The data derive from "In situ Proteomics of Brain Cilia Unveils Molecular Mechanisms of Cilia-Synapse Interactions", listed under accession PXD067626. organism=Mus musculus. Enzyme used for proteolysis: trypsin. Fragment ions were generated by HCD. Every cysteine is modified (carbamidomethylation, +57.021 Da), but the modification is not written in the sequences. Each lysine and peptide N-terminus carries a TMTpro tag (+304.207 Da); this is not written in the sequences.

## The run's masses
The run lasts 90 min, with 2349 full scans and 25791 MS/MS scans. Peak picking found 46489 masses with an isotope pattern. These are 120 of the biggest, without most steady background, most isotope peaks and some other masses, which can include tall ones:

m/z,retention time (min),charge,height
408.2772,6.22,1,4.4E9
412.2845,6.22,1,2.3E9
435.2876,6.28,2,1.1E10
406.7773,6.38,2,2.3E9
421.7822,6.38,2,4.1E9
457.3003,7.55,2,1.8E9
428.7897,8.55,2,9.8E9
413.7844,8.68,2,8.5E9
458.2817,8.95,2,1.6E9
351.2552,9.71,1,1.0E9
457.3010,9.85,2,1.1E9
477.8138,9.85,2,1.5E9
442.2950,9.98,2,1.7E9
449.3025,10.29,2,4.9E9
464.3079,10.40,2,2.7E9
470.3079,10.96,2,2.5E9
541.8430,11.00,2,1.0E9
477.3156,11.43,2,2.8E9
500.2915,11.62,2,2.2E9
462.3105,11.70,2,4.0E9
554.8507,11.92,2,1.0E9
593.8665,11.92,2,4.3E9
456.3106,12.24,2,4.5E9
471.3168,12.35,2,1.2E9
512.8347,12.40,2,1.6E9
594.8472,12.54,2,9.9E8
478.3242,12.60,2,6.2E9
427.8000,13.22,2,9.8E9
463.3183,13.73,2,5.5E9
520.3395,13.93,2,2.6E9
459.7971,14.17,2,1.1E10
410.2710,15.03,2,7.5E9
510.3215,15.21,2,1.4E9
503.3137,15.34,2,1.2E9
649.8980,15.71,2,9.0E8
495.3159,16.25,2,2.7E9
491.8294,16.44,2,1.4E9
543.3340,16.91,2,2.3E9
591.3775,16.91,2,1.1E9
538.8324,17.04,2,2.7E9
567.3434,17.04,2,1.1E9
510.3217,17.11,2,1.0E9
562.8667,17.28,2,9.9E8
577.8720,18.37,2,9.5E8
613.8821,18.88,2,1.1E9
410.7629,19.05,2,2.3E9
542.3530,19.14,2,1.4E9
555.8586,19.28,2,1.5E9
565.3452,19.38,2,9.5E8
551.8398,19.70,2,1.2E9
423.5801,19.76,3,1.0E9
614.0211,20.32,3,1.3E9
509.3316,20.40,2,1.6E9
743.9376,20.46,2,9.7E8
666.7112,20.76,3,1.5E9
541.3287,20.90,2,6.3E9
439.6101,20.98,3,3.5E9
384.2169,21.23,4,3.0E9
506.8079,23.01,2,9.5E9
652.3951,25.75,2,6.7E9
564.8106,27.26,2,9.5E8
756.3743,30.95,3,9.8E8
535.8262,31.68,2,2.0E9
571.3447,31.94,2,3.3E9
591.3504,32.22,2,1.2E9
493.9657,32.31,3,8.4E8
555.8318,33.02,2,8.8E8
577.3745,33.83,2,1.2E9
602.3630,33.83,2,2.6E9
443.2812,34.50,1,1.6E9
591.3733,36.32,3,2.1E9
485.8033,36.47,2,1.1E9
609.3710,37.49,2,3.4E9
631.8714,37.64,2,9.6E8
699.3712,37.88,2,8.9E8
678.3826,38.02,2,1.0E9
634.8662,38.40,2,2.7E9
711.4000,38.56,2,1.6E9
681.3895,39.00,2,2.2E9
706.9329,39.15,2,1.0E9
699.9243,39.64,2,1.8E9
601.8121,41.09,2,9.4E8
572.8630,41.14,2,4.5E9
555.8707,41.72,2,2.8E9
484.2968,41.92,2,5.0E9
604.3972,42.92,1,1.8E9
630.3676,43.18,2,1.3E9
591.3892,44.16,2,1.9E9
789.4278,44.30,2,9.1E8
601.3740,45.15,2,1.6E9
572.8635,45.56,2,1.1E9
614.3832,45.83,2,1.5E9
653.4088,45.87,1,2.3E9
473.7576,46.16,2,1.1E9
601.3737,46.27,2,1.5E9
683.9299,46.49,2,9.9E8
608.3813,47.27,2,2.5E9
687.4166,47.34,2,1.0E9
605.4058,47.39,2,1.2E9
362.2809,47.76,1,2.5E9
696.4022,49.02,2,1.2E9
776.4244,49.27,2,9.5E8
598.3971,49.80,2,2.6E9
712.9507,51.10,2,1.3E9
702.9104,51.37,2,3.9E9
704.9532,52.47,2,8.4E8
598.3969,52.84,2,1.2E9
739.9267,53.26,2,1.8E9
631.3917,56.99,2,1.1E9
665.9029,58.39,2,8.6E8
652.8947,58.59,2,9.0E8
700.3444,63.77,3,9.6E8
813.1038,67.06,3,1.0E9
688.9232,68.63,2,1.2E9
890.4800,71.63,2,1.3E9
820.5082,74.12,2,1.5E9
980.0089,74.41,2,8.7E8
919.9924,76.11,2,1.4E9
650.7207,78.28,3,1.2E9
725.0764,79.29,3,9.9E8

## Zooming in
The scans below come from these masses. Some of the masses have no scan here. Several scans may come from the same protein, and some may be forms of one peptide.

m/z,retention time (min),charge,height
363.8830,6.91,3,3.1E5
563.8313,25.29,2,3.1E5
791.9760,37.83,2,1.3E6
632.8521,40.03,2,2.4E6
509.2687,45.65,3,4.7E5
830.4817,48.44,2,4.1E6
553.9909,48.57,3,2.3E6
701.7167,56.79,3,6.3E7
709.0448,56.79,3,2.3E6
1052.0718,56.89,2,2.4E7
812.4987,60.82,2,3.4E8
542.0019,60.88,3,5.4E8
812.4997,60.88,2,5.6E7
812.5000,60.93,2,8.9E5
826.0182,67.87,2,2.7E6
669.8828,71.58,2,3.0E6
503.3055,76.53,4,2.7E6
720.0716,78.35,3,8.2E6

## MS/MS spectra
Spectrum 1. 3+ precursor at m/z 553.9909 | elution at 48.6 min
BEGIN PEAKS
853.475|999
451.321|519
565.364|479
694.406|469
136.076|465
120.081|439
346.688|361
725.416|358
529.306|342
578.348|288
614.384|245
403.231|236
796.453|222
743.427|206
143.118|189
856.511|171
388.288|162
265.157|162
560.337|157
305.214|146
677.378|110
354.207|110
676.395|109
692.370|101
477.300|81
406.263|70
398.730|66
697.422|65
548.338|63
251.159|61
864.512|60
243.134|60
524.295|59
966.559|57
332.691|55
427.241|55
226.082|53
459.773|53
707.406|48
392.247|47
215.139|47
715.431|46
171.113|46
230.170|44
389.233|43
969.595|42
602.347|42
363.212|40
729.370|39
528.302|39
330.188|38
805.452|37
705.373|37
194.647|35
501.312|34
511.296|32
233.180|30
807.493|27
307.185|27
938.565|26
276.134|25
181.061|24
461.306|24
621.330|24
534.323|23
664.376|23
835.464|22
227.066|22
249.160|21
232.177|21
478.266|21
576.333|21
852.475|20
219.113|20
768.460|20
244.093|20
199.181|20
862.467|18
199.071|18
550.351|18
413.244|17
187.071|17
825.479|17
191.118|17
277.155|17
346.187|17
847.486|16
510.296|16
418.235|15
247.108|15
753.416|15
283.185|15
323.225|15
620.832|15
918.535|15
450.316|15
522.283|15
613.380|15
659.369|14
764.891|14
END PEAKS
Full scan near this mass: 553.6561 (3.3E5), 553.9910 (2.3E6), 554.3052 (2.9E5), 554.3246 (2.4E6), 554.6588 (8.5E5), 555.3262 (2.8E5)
Explained peaks:
451.321,y1
565.364,y2
283.185,y2++
694.406,y3
807.493,y4
864.512,y5
406.263,b1
477.300,b2
578.348,b3
725.416,b4
796.453,b5
853.475,b6
966.559,b7
548.338,y2-NH3
676.395,y3-H2O
677.378,y3-NH3
847.486,y5-NH3
560.337,b3-H2O
707.406,b4-H2O
835.464,b6-H2O
550.351,a3
697.422,a4
768.460,a5
825.479,a6
938.565,a7
143.118,internal GI-CO
171.113,internal GI
191.118,internal FA-CO
215.139,internal IE-CO
219.113,internal FA
226.082,internal EN-H2O
243.134,internal IE
244.093,internal EN
276.134,internal FAG
120.081,F immonium
305.214,whole tag
Best candidate: TATFAGIENK
Confidence: 99%
Alternatives: -
Source protein: Electrogenic aspartate/glutamate antiporter SLC25A12, mitochondrial (Slc25a12, Q8BH59)

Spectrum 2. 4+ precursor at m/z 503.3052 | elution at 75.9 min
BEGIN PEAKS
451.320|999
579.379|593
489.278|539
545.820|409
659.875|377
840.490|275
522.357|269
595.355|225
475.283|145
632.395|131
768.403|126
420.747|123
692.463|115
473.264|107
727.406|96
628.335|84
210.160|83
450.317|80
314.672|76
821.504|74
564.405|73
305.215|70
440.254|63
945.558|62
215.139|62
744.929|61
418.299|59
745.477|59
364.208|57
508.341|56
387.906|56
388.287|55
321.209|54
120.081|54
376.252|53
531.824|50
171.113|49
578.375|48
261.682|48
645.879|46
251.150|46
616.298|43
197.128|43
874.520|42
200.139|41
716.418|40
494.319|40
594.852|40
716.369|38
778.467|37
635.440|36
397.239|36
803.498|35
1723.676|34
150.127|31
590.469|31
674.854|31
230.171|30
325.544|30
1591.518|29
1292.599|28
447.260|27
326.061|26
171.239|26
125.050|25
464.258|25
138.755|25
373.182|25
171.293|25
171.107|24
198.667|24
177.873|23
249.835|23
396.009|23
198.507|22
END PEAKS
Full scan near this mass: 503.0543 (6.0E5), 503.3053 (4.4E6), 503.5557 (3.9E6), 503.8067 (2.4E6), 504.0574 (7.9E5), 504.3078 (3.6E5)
Explained peaks:
451.320,y1
522.357,y2
261.682,y2++
579.379,y3
692.463,y4
821.504,y5
376.252,b1
628.335,b3
314.672,b3++
727.406,b4
364.208,b4++
840.490,b5
420.747,b5++
489.278,b6++
545.820,b7++
595.355,b8++
397.239,b8+++
659.875,b9++
440.254,b9+++
716.418,b10++
744.929,b11++
803.498,y5-H2O
171.113,internal LG
251.150,internal LH
305.215,whole tag
Best candidate: AHDVLHLVELGAK
Confidence: 99%
Alternatives: -
Source protein: 8-oxo-dGDP phosphatase NUDT18 (Nudt18, Q3U2V3)

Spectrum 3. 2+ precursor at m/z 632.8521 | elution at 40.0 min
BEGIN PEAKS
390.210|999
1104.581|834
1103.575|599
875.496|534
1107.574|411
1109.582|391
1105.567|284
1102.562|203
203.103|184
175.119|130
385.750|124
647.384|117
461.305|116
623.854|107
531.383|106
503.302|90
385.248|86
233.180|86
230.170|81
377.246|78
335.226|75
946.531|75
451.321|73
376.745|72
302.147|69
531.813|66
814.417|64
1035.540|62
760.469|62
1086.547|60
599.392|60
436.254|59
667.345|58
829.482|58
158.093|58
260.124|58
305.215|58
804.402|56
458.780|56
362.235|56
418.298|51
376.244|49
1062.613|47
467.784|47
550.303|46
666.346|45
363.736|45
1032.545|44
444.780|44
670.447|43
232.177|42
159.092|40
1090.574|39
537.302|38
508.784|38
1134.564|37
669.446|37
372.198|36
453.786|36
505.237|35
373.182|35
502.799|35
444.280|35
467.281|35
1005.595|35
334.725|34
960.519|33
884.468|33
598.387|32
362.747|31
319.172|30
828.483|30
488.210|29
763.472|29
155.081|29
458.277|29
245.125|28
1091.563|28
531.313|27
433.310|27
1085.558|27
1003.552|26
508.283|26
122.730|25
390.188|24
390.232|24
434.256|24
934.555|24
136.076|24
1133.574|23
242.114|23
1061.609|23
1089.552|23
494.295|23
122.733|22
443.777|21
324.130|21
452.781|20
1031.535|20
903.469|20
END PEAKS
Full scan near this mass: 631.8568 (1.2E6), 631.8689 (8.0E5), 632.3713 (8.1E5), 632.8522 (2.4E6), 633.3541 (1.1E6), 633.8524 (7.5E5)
Explained peaks:
175.119,y1
319.172,y3
390.210,y4
505.237,y5
804.402,y7
903.469,y8
362.235,b1
461.305,b2
647.384,b3
760.469,b4
875.496,b5
946.531,b6
1003.552,b7
158.093,y1-NH3
245.125,y2-NH3
302.147,y3-NH3
372.198,y4-H2O
373.182,y4-NH3
488.210,y5-NH3
433.310,a2
159.092,W immonium
305.215,whole tag
Best candidate: GVWIDAGSR
Confidence: 99%
Alternatives: -
Source protein: Cytochrome b-c1 complex subunit 1, mitochondrial (Uqcrc1, Q9CZ13)

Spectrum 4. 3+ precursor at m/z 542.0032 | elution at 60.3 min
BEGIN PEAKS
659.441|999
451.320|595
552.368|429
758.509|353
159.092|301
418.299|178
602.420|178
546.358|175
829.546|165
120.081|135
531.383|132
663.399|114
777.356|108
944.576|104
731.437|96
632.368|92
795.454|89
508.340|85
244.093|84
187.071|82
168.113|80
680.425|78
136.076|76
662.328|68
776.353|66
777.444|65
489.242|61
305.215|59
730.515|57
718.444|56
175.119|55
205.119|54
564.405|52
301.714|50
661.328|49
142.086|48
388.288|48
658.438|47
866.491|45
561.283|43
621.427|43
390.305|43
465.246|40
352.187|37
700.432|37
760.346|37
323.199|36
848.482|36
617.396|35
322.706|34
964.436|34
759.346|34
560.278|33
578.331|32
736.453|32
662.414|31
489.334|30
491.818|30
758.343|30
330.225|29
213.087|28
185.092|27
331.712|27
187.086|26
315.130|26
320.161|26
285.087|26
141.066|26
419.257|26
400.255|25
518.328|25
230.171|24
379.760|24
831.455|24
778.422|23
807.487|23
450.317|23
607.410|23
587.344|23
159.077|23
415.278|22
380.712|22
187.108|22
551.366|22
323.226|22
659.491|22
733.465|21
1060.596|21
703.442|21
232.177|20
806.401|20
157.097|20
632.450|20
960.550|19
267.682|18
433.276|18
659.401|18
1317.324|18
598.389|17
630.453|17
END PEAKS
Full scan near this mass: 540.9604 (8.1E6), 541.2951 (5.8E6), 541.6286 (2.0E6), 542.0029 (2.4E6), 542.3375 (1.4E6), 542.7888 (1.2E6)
Explained peaks:
451.320,y1
552.368,y2
680.425,y3
795.454,y4
866.491,y5
418.299,b1
531.383,b2
602.420,b3
659.441,b4
758.509,b5
829.546,b6
944.576,b7
267.682,y2-H2O++
662.414,y3-H2O
663.399,y3-NH3
331.712,y3-H2O++
777.444,y4-H2O
778.422,y4-NH3
848.482,y5-H2O
390.305,a1
730.515,a5
157.097,internal GV
159.077,internal AD-CO
187.071,internal AD
244.093,internal DQ
315.130,internal ADQ
305.215,whole tag
Best candidate: LLAGVADQTK
Confidence: 99%
Alternatives: -
Source protein: Electrogenic aspartate/glutamate antiporter SLC25A12, mitochondrial (Slc25a12, Q8BH59)

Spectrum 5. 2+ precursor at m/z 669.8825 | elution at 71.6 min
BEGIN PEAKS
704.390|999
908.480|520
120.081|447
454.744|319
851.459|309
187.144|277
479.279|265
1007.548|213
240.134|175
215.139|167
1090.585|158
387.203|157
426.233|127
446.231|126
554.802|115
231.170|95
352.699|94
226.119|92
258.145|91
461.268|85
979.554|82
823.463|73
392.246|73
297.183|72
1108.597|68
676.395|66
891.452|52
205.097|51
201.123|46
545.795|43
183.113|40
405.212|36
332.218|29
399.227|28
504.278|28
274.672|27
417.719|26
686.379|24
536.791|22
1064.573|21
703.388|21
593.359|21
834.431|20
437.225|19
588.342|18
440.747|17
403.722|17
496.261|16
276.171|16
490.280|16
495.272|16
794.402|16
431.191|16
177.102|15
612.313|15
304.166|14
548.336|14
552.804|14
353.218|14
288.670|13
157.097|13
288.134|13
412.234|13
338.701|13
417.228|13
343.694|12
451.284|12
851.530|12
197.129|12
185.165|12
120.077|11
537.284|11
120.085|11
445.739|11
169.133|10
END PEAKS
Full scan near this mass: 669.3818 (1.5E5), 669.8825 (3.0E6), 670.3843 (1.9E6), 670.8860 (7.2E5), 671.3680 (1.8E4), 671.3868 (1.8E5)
Explained peaks:
231.170,y2
332.218,y3
392.246,b1
479.279,b2
704.390,b4
851.459,b5
908.480,b6
1007.548,b7
1108.597,b8
461.268,b2-H2O
686.379,b4-H2O
834.431,b5-NH3
891.452,b6-NH3
1090.585,b8-H2O
451.284,a2
548.336,a3
676.395,a4
823.463,a5
979.554,a7
157.097,internal GV
177.102,internal FG-CO
183.113,internal VT-H2O
187.144,internal TL-CO
197.129,internal TL-H2O
201.123,internal VT
205.097,internal FG
215.139,internal TL
226.119,internal PQ
240.134,internal GVT-H2O
258.145,internal GVT
304.166,internal FGV
405.212,internal FGVT
120.081,F immonium
Best candidate: SSPQFGVTLV
Confidence: 99%
Alternatives: -
Source protein: Electrogenic aspartate/glutamate antiporter SLC25A12, mitochondrial (Slc25a12, Q8BH59)

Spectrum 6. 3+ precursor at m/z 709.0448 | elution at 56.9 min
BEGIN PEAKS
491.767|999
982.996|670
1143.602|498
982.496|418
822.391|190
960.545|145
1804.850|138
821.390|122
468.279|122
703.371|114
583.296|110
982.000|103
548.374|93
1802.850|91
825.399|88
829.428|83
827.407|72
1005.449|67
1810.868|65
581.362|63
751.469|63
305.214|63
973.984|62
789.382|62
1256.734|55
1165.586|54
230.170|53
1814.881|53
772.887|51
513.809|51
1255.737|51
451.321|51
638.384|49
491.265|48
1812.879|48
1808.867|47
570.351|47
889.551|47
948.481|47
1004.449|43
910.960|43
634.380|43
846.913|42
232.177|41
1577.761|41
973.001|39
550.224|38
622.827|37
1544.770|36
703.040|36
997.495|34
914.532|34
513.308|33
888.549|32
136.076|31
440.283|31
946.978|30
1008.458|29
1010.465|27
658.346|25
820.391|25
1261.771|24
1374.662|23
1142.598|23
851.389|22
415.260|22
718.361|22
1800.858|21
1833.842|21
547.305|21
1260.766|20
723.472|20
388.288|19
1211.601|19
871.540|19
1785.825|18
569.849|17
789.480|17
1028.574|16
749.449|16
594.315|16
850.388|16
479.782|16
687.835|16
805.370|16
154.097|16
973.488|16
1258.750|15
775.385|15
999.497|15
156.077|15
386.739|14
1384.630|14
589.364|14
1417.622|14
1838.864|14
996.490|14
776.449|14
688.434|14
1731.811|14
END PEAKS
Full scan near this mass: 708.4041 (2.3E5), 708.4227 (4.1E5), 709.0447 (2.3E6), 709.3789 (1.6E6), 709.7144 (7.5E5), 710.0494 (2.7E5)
Explained peaks:
451.321,y1
548.374,y2
749.449,y4
960.545,y6
1211.601,y8
1374.662,y9
687.835,y9++
1544.770,y11
772.887,y11++
829.428,y12++
468.279,b1
581.362,b2
638.384,b3
751.469,b4
914.532,b5
1028.574,b6
1165.586,b7
1577.761,b11
440.283,a1
723.472,a4
703.040,precursor-H2O+++
703.371,precursor-NH3+++
136.076,Y immonium
305.214,whole tag
Best candidate: YLGLYNDPNSNPK with a sodium ion in place of a proton (+21.982 Da); the site is not settled
Confidence: 90%
Alternatives: -
Source protein: Electrogenic aspartate/glutamate antiporter SLC25A12, mitochondrial (Slc25a12, Q8BH59)

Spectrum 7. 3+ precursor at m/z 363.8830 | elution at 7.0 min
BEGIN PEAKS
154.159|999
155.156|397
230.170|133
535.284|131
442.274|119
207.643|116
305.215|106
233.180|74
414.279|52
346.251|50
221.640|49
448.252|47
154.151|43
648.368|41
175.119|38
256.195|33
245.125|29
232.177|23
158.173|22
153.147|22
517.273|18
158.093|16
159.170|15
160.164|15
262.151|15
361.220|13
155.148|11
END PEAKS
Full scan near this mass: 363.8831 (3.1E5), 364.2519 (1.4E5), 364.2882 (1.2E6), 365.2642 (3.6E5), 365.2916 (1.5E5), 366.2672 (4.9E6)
Explained peaks:
175.119,y1
262.151,y2
361.220,y3
448.252,y4
535.284,y5
648.368,y6
442.274,b1
221.640,b1++
158.093,y1-NH3
245.125,y2-NH3
517.273,y5-H2O
414.279,a1
305.215,whole tag
Best candidate: HLSSVSR
Confidence: 99%
Alternatives: -
Source protein: Cytochrome b-c1 complex subunit 1, mitochondrial (Uqcrc1, Q9CZ13)

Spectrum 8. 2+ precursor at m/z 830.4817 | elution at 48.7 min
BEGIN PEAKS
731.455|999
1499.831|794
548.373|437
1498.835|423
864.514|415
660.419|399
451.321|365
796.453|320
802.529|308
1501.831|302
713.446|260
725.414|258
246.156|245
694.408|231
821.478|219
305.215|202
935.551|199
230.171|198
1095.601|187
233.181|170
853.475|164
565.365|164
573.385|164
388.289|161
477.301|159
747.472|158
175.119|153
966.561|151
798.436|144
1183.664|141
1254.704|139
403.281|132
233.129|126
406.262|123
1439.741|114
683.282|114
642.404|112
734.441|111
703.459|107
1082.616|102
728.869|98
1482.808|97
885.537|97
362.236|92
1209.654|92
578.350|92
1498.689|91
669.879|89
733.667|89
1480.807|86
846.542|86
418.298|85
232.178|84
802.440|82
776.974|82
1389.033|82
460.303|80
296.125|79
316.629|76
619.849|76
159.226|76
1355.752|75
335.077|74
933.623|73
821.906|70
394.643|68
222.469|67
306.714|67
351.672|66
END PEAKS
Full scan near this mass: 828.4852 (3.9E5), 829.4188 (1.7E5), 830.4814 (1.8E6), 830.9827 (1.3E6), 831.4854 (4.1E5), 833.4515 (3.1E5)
Same neutral mass as scan 1, in a different charge state and at about the same time. The peaks in common include that scan's b4, b5, b6, b7, y1, y2, y3 and y5.
Explained peaks:
451.321,y1
565.365,y2
694.408,y3
864.514,y5
935.551,y6
1082.616,y7
1183.664,y8
1254.704,y9
406.262,b1
477.301,b2
578.350,b3
725.414,b4
796.453,b5
853.475,b6
966.561,b7
1095.601,b8
1209.654,b9
821.478,precursor-H2O++
305.215,whole tag
Best candidate: TATFAGIENK
Confidence: 99%
Alternatives: -
Source protein: Electrogenic aspartate/glutamate antiporter SLC25A12, mitochondrial (Slc25a12, Q8BH59)

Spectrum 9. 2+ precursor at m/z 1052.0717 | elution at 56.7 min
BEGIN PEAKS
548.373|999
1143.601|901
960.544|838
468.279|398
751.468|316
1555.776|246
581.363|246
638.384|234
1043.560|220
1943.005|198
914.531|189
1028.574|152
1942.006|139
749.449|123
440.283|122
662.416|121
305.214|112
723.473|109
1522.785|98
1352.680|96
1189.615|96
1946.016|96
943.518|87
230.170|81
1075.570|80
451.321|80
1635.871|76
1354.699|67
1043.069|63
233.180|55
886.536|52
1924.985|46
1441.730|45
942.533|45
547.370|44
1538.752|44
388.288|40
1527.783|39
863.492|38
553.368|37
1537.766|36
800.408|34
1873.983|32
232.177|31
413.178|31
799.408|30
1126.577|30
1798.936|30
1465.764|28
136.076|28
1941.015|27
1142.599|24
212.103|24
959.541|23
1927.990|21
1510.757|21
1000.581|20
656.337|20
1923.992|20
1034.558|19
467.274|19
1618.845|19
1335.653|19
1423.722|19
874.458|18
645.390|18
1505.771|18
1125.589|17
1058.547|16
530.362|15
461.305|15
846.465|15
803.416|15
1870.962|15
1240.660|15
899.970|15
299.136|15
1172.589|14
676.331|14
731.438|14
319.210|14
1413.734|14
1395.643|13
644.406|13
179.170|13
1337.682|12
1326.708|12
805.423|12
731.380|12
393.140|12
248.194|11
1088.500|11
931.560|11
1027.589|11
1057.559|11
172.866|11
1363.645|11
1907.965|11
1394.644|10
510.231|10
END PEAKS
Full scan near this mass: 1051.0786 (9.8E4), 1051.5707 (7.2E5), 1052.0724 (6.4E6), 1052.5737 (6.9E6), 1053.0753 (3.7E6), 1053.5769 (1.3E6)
Relative to scan 6, the neutral mass is about 21.98 Da lighter. The peaks in common include scan 6's b3, b4, b5, b6, y1, y2, y4 and y6. Shifted by that mass: that scan's b7 to 1143.601, b11 to 1555.776, y8 to 1189.615, y9 to 1352.680, y11 to 1522.785.
Explained peaks:
451.321,y1
548.373,y2
662.416,y3
749.449,y4
863.492,y5
960.544,y6
1075.570,y7
1189.615,y8
1352.680,y9
1465.764,y10
1522.785,y11
1635.871,y12
468.279,b1
581.363,b2
638.384,b3
751.468,b4
914.531,b5
1028.574,b6
1143.601,b7
1240.660,b8
1354.699,b9
1441.730,b10
1555.776,b11
530.362,y2-H2O
644.406,y3-H2O
645.390,y3-NH3
731.438,y4-H2O
846.465,y5-NH3
942.533,y6-H2O
943.518,y6-NH3
1057.559,y7-H2O
1058.547,y7-NH3
1172.589,y8-NH3
1335.653,y9-NH3
1505.771,y11-NH3
1618.845,y12-NH3
1125.589,b7-H2O
1126.577,b7-NH3
1337.682,b9-NH3
1423.722,b10-H2O
1537.766,b11-H2O
1538.752,b11-NH3
440.283,a1
553.368,a2
723.473,a4
886.536,a5
1000.581,a6
1326.708,a9
1413.734,a10
1527.783,a11
1043.069,precursor-H2O++
1043.560,precursor-NH3++
212.103,internal PN
299.136,internal PNS
393.140,internal YND
413.178,internal PNSN
510.231,internal PNSNP
136.076,Y immonium
305.214,whole tag
Best candidate: YLGLYNDPNSNPK
Confidence: 99%
Alternatives: -
Source protein: Electrogenic aspartate/glutamate antiporter SLC25A12, mitochondrial (Slc25a12, Q8BH59)

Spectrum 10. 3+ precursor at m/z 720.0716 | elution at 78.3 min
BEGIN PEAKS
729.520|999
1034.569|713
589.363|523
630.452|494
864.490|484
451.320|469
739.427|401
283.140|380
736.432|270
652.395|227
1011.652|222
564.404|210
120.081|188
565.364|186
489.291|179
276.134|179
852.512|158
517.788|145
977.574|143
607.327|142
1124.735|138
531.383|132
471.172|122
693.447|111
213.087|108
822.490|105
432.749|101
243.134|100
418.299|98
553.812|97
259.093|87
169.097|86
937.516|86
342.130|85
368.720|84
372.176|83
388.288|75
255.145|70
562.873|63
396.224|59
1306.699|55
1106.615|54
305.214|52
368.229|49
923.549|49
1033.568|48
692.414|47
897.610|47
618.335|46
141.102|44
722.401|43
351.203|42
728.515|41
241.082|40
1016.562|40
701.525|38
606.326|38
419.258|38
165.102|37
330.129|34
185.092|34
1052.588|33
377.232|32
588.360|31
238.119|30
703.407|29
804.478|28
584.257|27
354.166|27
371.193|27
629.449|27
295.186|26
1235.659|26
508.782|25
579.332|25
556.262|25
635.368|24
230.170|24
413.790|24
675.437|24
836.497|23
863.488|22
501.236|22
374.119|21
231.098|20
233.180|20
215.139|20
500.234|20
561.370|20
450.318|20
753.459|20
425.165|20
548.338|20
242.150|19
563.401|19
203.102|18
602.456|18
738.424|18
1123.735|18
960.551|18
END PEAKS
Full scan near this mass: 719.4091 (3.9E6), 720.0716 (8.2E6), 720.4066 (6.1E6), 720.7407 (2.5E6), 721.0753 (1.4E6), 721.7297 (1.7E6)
Explained peaks:
451.320,y1
565.364,y2
652.395,y3
739.427,y4
852.512,y5
923.549,y6
1052.588,y7
419.258,b1
589.363,b3
736.432,b4
864.490,b5
977.574,b6
1106.615,b7
1235.659,b8
1306.699,b9
548.338,y2-NH3
635.368,y3-NH3
722.401,y4-NH3
960.551,b6-NH3
561.370,a3
836.497,a5
215.139,internal LE-CO
231.098,internal EE-CO
241.082,internal EE-H2O
242.150,internal QL
243.134,internal LE
259.093,internal EE
276.134,internal FQ
330.129,internal EEA
354.166,internal LEE-H2O
371.193,internal QLE
372.176,internal LEE
500.234,internal QLEE
120.081,F immonium
305.214,whole tag
Best candidate: NAVFQLEEALSSNK
Confidence: 99%
Alternatives: -
Source protein: Ubiquitin-like modifier-activating enzyme 6 (Uba6, Q8C7R4)

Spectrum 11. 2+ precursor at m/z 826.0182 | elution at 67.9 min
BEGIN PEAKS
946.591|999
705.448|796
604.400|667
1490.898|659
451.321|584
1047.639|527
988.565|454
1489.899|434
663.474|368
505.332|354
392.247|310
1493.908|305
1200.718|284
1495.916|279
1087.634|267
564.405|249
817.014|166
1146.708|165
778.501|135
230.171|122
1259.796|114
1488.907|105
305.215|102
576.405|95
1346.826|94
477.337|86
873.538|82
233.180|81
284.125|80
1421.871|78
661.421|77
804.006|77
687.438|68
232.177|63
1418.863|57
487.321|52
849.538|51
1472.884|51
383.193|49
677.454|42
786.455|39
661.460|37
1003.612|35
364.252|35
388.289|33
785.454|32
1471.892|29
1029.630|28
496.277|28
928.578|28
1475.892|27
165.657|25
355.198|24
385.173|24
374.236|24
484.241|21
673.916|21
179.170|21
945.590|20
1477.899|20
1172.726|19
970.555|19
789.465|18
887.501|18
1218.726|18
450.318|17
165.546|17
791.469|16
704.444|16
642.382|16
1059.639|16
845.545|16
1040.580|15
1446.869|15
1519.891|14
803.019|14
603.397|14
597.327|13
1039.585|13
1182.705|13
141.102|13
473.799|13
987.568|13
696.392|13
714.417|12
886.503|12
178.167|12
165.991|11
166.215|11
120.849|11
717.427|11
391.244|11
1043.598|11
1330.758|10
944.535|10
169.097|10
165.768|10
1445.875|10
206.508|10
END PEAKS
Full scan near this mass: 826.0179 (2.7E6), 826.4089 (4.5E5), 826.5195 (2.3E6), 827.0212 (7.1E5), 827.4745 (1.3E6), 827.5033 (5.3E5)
Explained peaks:
451.321,y1
564.405,y2
663.474,y3
778.501,y4
849.538,y5
946.591,y6
473.799,y6++
1047.639,y7
1146.708,y8
1259.796,y9
392.247,b1
505.332,b2
604.400,b3
705.448,b4
873.538,b6
988.565,b7
1087.634,b8
1200.718,b9
928.578,y6-H2O
1029.630,y7-H2O
487.321,b2-H2O
687.438,b4-H2O
970.555,b7-H2O
1182.705,b9-H2O
364.252,a1
477.337,a2
576.405,a3
677.454,a4
845.545,a6
1059.639,a8
1172.726,a9
817.014,precursor-H2O++
141.102,internal PA-CO
169.097,internal PA
284.125,internal PAD
383.193,internal PADV
385.173,internal TPAD
496.277,internal PADVI
305.215,whole tag
Best candidate: SLVTPADVIK
Confidence: 99%
Alternatives: -
Source protein: Electrogenic aspartate/glutamate antiporter SLC25A12, mitochondrial (Slc25a12, Q8BH59) (or a close relative)

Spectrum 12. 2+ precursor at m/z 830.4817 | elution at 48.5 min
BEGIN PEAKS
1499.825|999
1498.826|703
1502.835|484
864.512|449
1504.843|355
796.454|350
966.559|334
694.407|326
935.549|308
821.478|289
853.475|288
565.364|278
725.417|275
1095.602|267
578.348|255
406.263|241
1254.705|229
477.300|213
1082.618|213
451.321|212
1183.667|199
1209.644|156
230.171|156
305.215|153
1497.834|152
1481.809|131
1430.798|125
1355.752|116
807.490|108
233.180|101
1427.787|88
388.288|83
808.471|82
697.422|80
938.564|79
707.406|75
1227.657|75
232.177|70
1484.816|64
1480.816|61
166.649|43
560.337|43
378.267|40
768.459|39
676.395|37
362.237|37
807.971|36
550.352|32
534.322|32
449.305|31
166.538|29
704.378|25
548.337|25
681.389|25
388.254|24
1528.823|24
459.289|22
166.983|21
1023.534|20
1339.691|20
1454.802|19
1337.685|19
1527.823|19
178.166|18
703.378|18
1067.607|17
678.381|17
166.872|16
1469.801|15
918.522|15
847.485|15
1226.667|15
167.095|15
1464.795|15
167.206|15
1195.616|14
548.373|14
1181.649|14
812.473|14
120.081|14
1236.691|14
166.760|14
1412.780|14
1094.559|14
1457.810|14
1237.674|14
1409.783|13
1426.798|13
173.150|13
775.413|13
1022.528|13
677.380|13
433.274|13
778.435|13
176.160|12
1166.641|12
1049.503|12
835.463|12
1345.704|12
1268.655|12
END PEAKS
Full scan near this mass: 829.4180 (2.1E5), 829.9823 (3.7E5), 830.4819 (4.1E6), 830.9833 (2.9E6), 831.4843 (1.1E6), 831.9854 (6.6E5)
Same precursor as scan 8 and at about the same time. The peaks in common include that scan's y1, y2, y3, y5, y6, y7, y8 and y9.
Explained peaks:
451.321,y1
565.364,y2
694.407,y3
807.490,y4
864.512,y5
935.549,y6
1082.618,y7
1183.667,y8
1254.705,y9
406.263,b1
477.300,b2
578.348,b3
725.417,b4
796.454,b5
853.475,b6
966.559,b7
1095.602,b8
1209.644,b9
548.337,y2-NH3
676.395,y3-H2O
677.380,y3-NH3
847.485,y5-NH3
918.522,y6-NH3
1166.641,y8-NH3
1236.691,y9-H2O
1237.674,y9-NH3
459.289,b2-H2O
560.337,b3-H2O
707.406,b4-H2O
778.435,b5-H2O
835.463,b6-H2O
378.267,a1
449.305,a2
550.352,a3
697.422,a4
768.459,a5
938.564,a7
1067.607,a8
1181.649,a9
821.478,precursor-H2O++
120.081,F immonium
305.215,whole tag
Best candidate: TATFAGIENK
Confidence: 99%
Alternatives: -
Source protein: Electrogenic aspartate/glutamate antiporter SLC25A12, mitochondrial (Slc25a12, Q8BH59)

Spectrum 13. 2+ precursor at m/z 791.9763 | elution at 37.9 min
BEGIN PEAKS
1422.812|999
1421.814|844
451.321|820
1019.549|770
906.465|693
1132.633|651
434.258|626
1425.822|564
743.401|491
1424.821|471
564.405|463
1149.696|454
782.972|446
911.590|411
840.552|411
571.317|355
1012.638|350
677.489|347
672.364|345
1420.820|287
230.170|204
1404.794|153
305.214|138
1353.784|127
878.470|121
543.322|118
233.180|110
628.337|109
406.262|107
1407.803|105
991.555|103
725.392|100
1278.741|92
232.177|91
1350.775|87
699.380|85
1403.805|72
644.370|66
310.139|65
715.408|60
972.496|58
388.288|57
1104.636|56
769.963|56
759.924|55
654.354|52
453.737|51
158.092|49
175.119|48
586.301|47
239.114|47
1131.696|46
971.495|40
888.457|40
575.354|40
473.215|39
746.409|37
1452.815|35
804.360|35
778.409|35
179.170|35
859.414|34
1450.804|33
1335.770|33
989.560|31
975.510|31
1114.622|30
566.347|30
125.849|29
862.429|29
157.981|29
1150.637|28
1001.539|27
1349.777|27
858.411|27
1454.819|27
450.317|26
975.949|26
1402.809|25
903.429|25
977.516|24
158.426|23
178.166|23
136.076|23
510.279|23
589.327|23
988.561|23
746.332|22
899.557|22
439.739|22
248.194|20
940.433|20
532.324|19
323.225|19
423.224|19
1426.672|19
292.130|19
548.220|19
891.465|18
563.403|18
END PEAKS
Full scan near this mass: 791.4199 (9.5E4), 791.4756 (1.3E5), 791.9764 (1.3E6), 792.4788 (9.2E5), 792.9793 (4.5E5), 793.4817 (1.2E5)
Explained peaks:
451.321,y1
564.405,y2
677.489,y3
840.552,y4
911.590,y5
1012.638,y6
1149.696,y7
575.354,y7++
434.258,b1
571.317,b2
672.364,b3
743.401,b4
906.465,b5
453.737,b5++
1019.549,b6
510.279,b6++
1132.633,b7
1131.696,y7-H2O
566.347,y7-H2O++
654.354,b3-H2O
725.392,b4-H2O
888.457,b5-H2O
1001.539,b6-H2O
1114.622,b7-H2O
406.262,a1
543.322,a2
644.370,a3
715.408,a4
878.470,a5
991.555,a6
1104.636,a7
782.972,precursor-H2O++
239.114,internal HT
473.215,internal HTAY
136.076,Y immonium
305.214,whole tag
Best candidate: EHTAYLIK
Confidence: 99%
Alternatives: -
Source protein: Cytochrome b-c1 complex subunit 1, mitochondrial (Uqcrc1, Q9CZ13)

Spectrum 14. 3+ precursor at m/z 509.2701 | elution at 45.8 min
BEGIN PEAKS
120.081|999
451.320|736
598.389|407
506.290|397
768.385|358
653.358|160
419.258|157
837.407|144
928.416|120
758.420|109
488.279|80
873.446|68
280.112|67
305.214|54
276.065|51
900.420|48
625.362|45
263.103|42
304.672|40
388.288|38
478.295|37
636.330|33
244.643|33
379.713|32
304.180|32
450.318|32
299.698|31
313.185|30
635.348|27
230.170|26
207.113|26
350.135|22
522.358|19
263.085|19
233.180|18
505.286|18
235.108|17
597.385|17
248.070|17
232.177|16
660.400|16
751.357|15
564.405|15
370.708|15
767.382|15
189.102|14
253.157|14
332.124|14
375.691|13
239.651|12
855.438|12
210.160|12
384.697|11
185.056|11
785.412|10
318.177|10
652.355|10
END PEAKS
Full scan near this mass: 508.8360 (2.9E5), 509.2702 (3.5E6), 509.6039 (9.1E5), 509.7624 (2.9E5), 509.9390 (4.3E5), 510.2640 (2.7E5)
Explained peaks:
451.320,y1
598.389,y2
299.698,y2++
758.420,y3
379.713,y3++
873.446,y4
419.258,b1
506.290,b2
653.358,b3
768.385,b4
928.416,b5
855.438,y4-H2O
488.279,b2-H2O
635.348,b3-H2O
636.330,b3-NH3
751.357,b4-NH3
478.295,a2
625.362,a3
900.420,a5
207.113,internal SF-CO
235.108,internal SF
248.070,internal DC-CO
263.103,internal FD
276.065,internal DC
332.124,internal SFD-H2O
350.135,internal SFD
120.081,F immonium
305.214,whole tag
Best candidate: NSFDCFK
Confidence: 99%
Alternatives: -
Source protein: Electrogenic aspartate/glutamate antiporter SLC25A12, mitochondrial (Slc25a12, Q8BH59) (or a close relative)

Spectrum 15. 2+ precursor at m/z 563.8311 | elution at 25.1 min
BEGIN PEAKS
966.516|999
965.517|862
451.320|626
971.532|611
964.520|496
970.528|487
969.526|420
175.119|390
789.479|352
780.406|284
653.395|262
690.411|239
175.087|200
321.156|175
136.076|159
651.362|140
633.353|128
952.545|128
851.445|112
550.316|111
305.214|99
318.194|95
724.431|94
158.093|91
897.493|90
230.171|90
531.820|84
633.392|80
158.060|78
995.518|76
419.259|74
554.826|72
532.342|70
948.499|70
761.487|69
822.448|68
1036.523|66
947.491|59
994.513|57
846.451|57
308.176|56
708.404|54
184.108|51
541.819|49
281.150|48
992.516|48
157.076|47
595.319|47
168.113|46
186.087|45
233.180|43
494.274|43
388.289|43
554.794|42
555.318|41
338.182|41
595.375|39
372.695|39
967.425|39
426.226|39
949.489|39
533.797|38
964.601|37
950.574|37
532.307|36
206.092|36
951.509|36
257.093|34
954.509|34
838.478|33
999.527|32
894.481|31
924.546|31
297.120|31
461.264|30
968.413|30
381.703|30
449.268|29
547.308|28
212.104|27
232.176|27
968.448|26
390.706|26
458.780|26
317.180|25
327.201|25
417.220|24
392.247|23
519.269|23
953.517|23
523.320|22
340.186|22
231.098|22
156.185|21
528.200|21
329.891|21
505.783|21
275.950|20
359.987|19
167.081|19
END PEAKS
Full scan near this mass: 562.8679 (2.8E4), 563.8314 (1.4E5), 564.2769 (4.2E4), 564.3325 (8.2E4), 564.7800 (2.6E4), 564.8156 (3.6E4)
Explained peaks:
175.119,y1
338.182,y2
494.274,y4
595.319,y5
708.404,y6
419.259,b1
532.342,b2
633.392,b3
690.411,b4
789.479,b5
952.545,b6
158.093,y1-NH3
321.156,y2-NH3
761.487,a5
924.546,a6
554.826,precursor-H2O++
555.318,precursor-NH3++
136.076,Y immonium
305.214,whole tag
Best candidate: NLTGVYR
Confidence: 99%
Alternatives: -
Source protein: Insulin receptor substrate 2 (Irs2, P81122)

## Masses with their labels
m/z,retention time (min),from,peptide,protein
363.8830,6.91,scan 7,HLSSVSR,Uqcrc1
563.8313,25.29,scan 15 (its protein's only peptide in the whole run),NLTGVYR,Irs2 (rests on one peptide)
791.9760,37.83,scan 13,EHTAYLIK,Uqcrc1
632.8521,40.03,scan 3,GVWIDAGSR,Uqcrc1
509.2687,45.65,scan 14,NSFDCFK,Slc25a12 (or a close relative)
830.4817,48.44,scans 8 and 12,TATFAGIENK,Slc25a12
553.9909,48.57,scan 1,TATFAGIENK,Slc25a12
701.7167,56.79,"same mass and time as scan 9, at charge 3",YLGLYNDPNSNPK,Slc25a12
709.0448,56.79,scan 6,YLGLYNDPNSNPK with a sodium ion in place of a proton (+21.982 Da); the site is not settled,Slc25a12
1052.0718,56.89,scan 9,YLGLYNDPNSNPK,Slc25a12
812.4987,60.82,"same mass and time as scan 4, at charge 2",LLAGVADQTK,Slc25a12
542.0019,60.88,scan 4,LLAGVADQTK,Slc25a12
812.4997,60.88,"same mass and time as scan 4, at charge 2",LLAGVADQTK,Slc25a12
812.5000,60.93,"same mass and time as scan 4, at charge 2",LLAGVADQTK,Slc25a12
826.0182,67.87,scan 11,SLVTPADVIK,Slc25a12 (or a close relative)
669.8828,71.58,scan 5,SSPQFGVTLV,Slc25a12
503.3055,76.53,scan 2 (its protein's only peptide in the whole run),AHDVLHLVELGAK,Nudt18 (rests on one peptide)
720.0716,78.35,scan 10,NAVFQLEEALSSNK,Uba6

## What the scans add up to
- Scans 1, 4, 5, 6, 8, 9, 11, 12 and 14: 6 peptides of Electrogenic aspartate/glutamate antiporter SLC25A12, mitochondrial (Slc25a12, Q8BH59). These scans cover residues 43-55, 59-68, 371-377, 534-543, 587-596 and 643-652 of its 677 residues. 2 of the peptides could also come from a close relative.
- Scans 3, 7 and 13: 3 peptides of Cytochrome b-c1 complex subunit 1, mitochondrial (Uqcrc1, Q9CZ13). These scans cover residues 72-80, 127-134 and 249-255 of its 480 residues.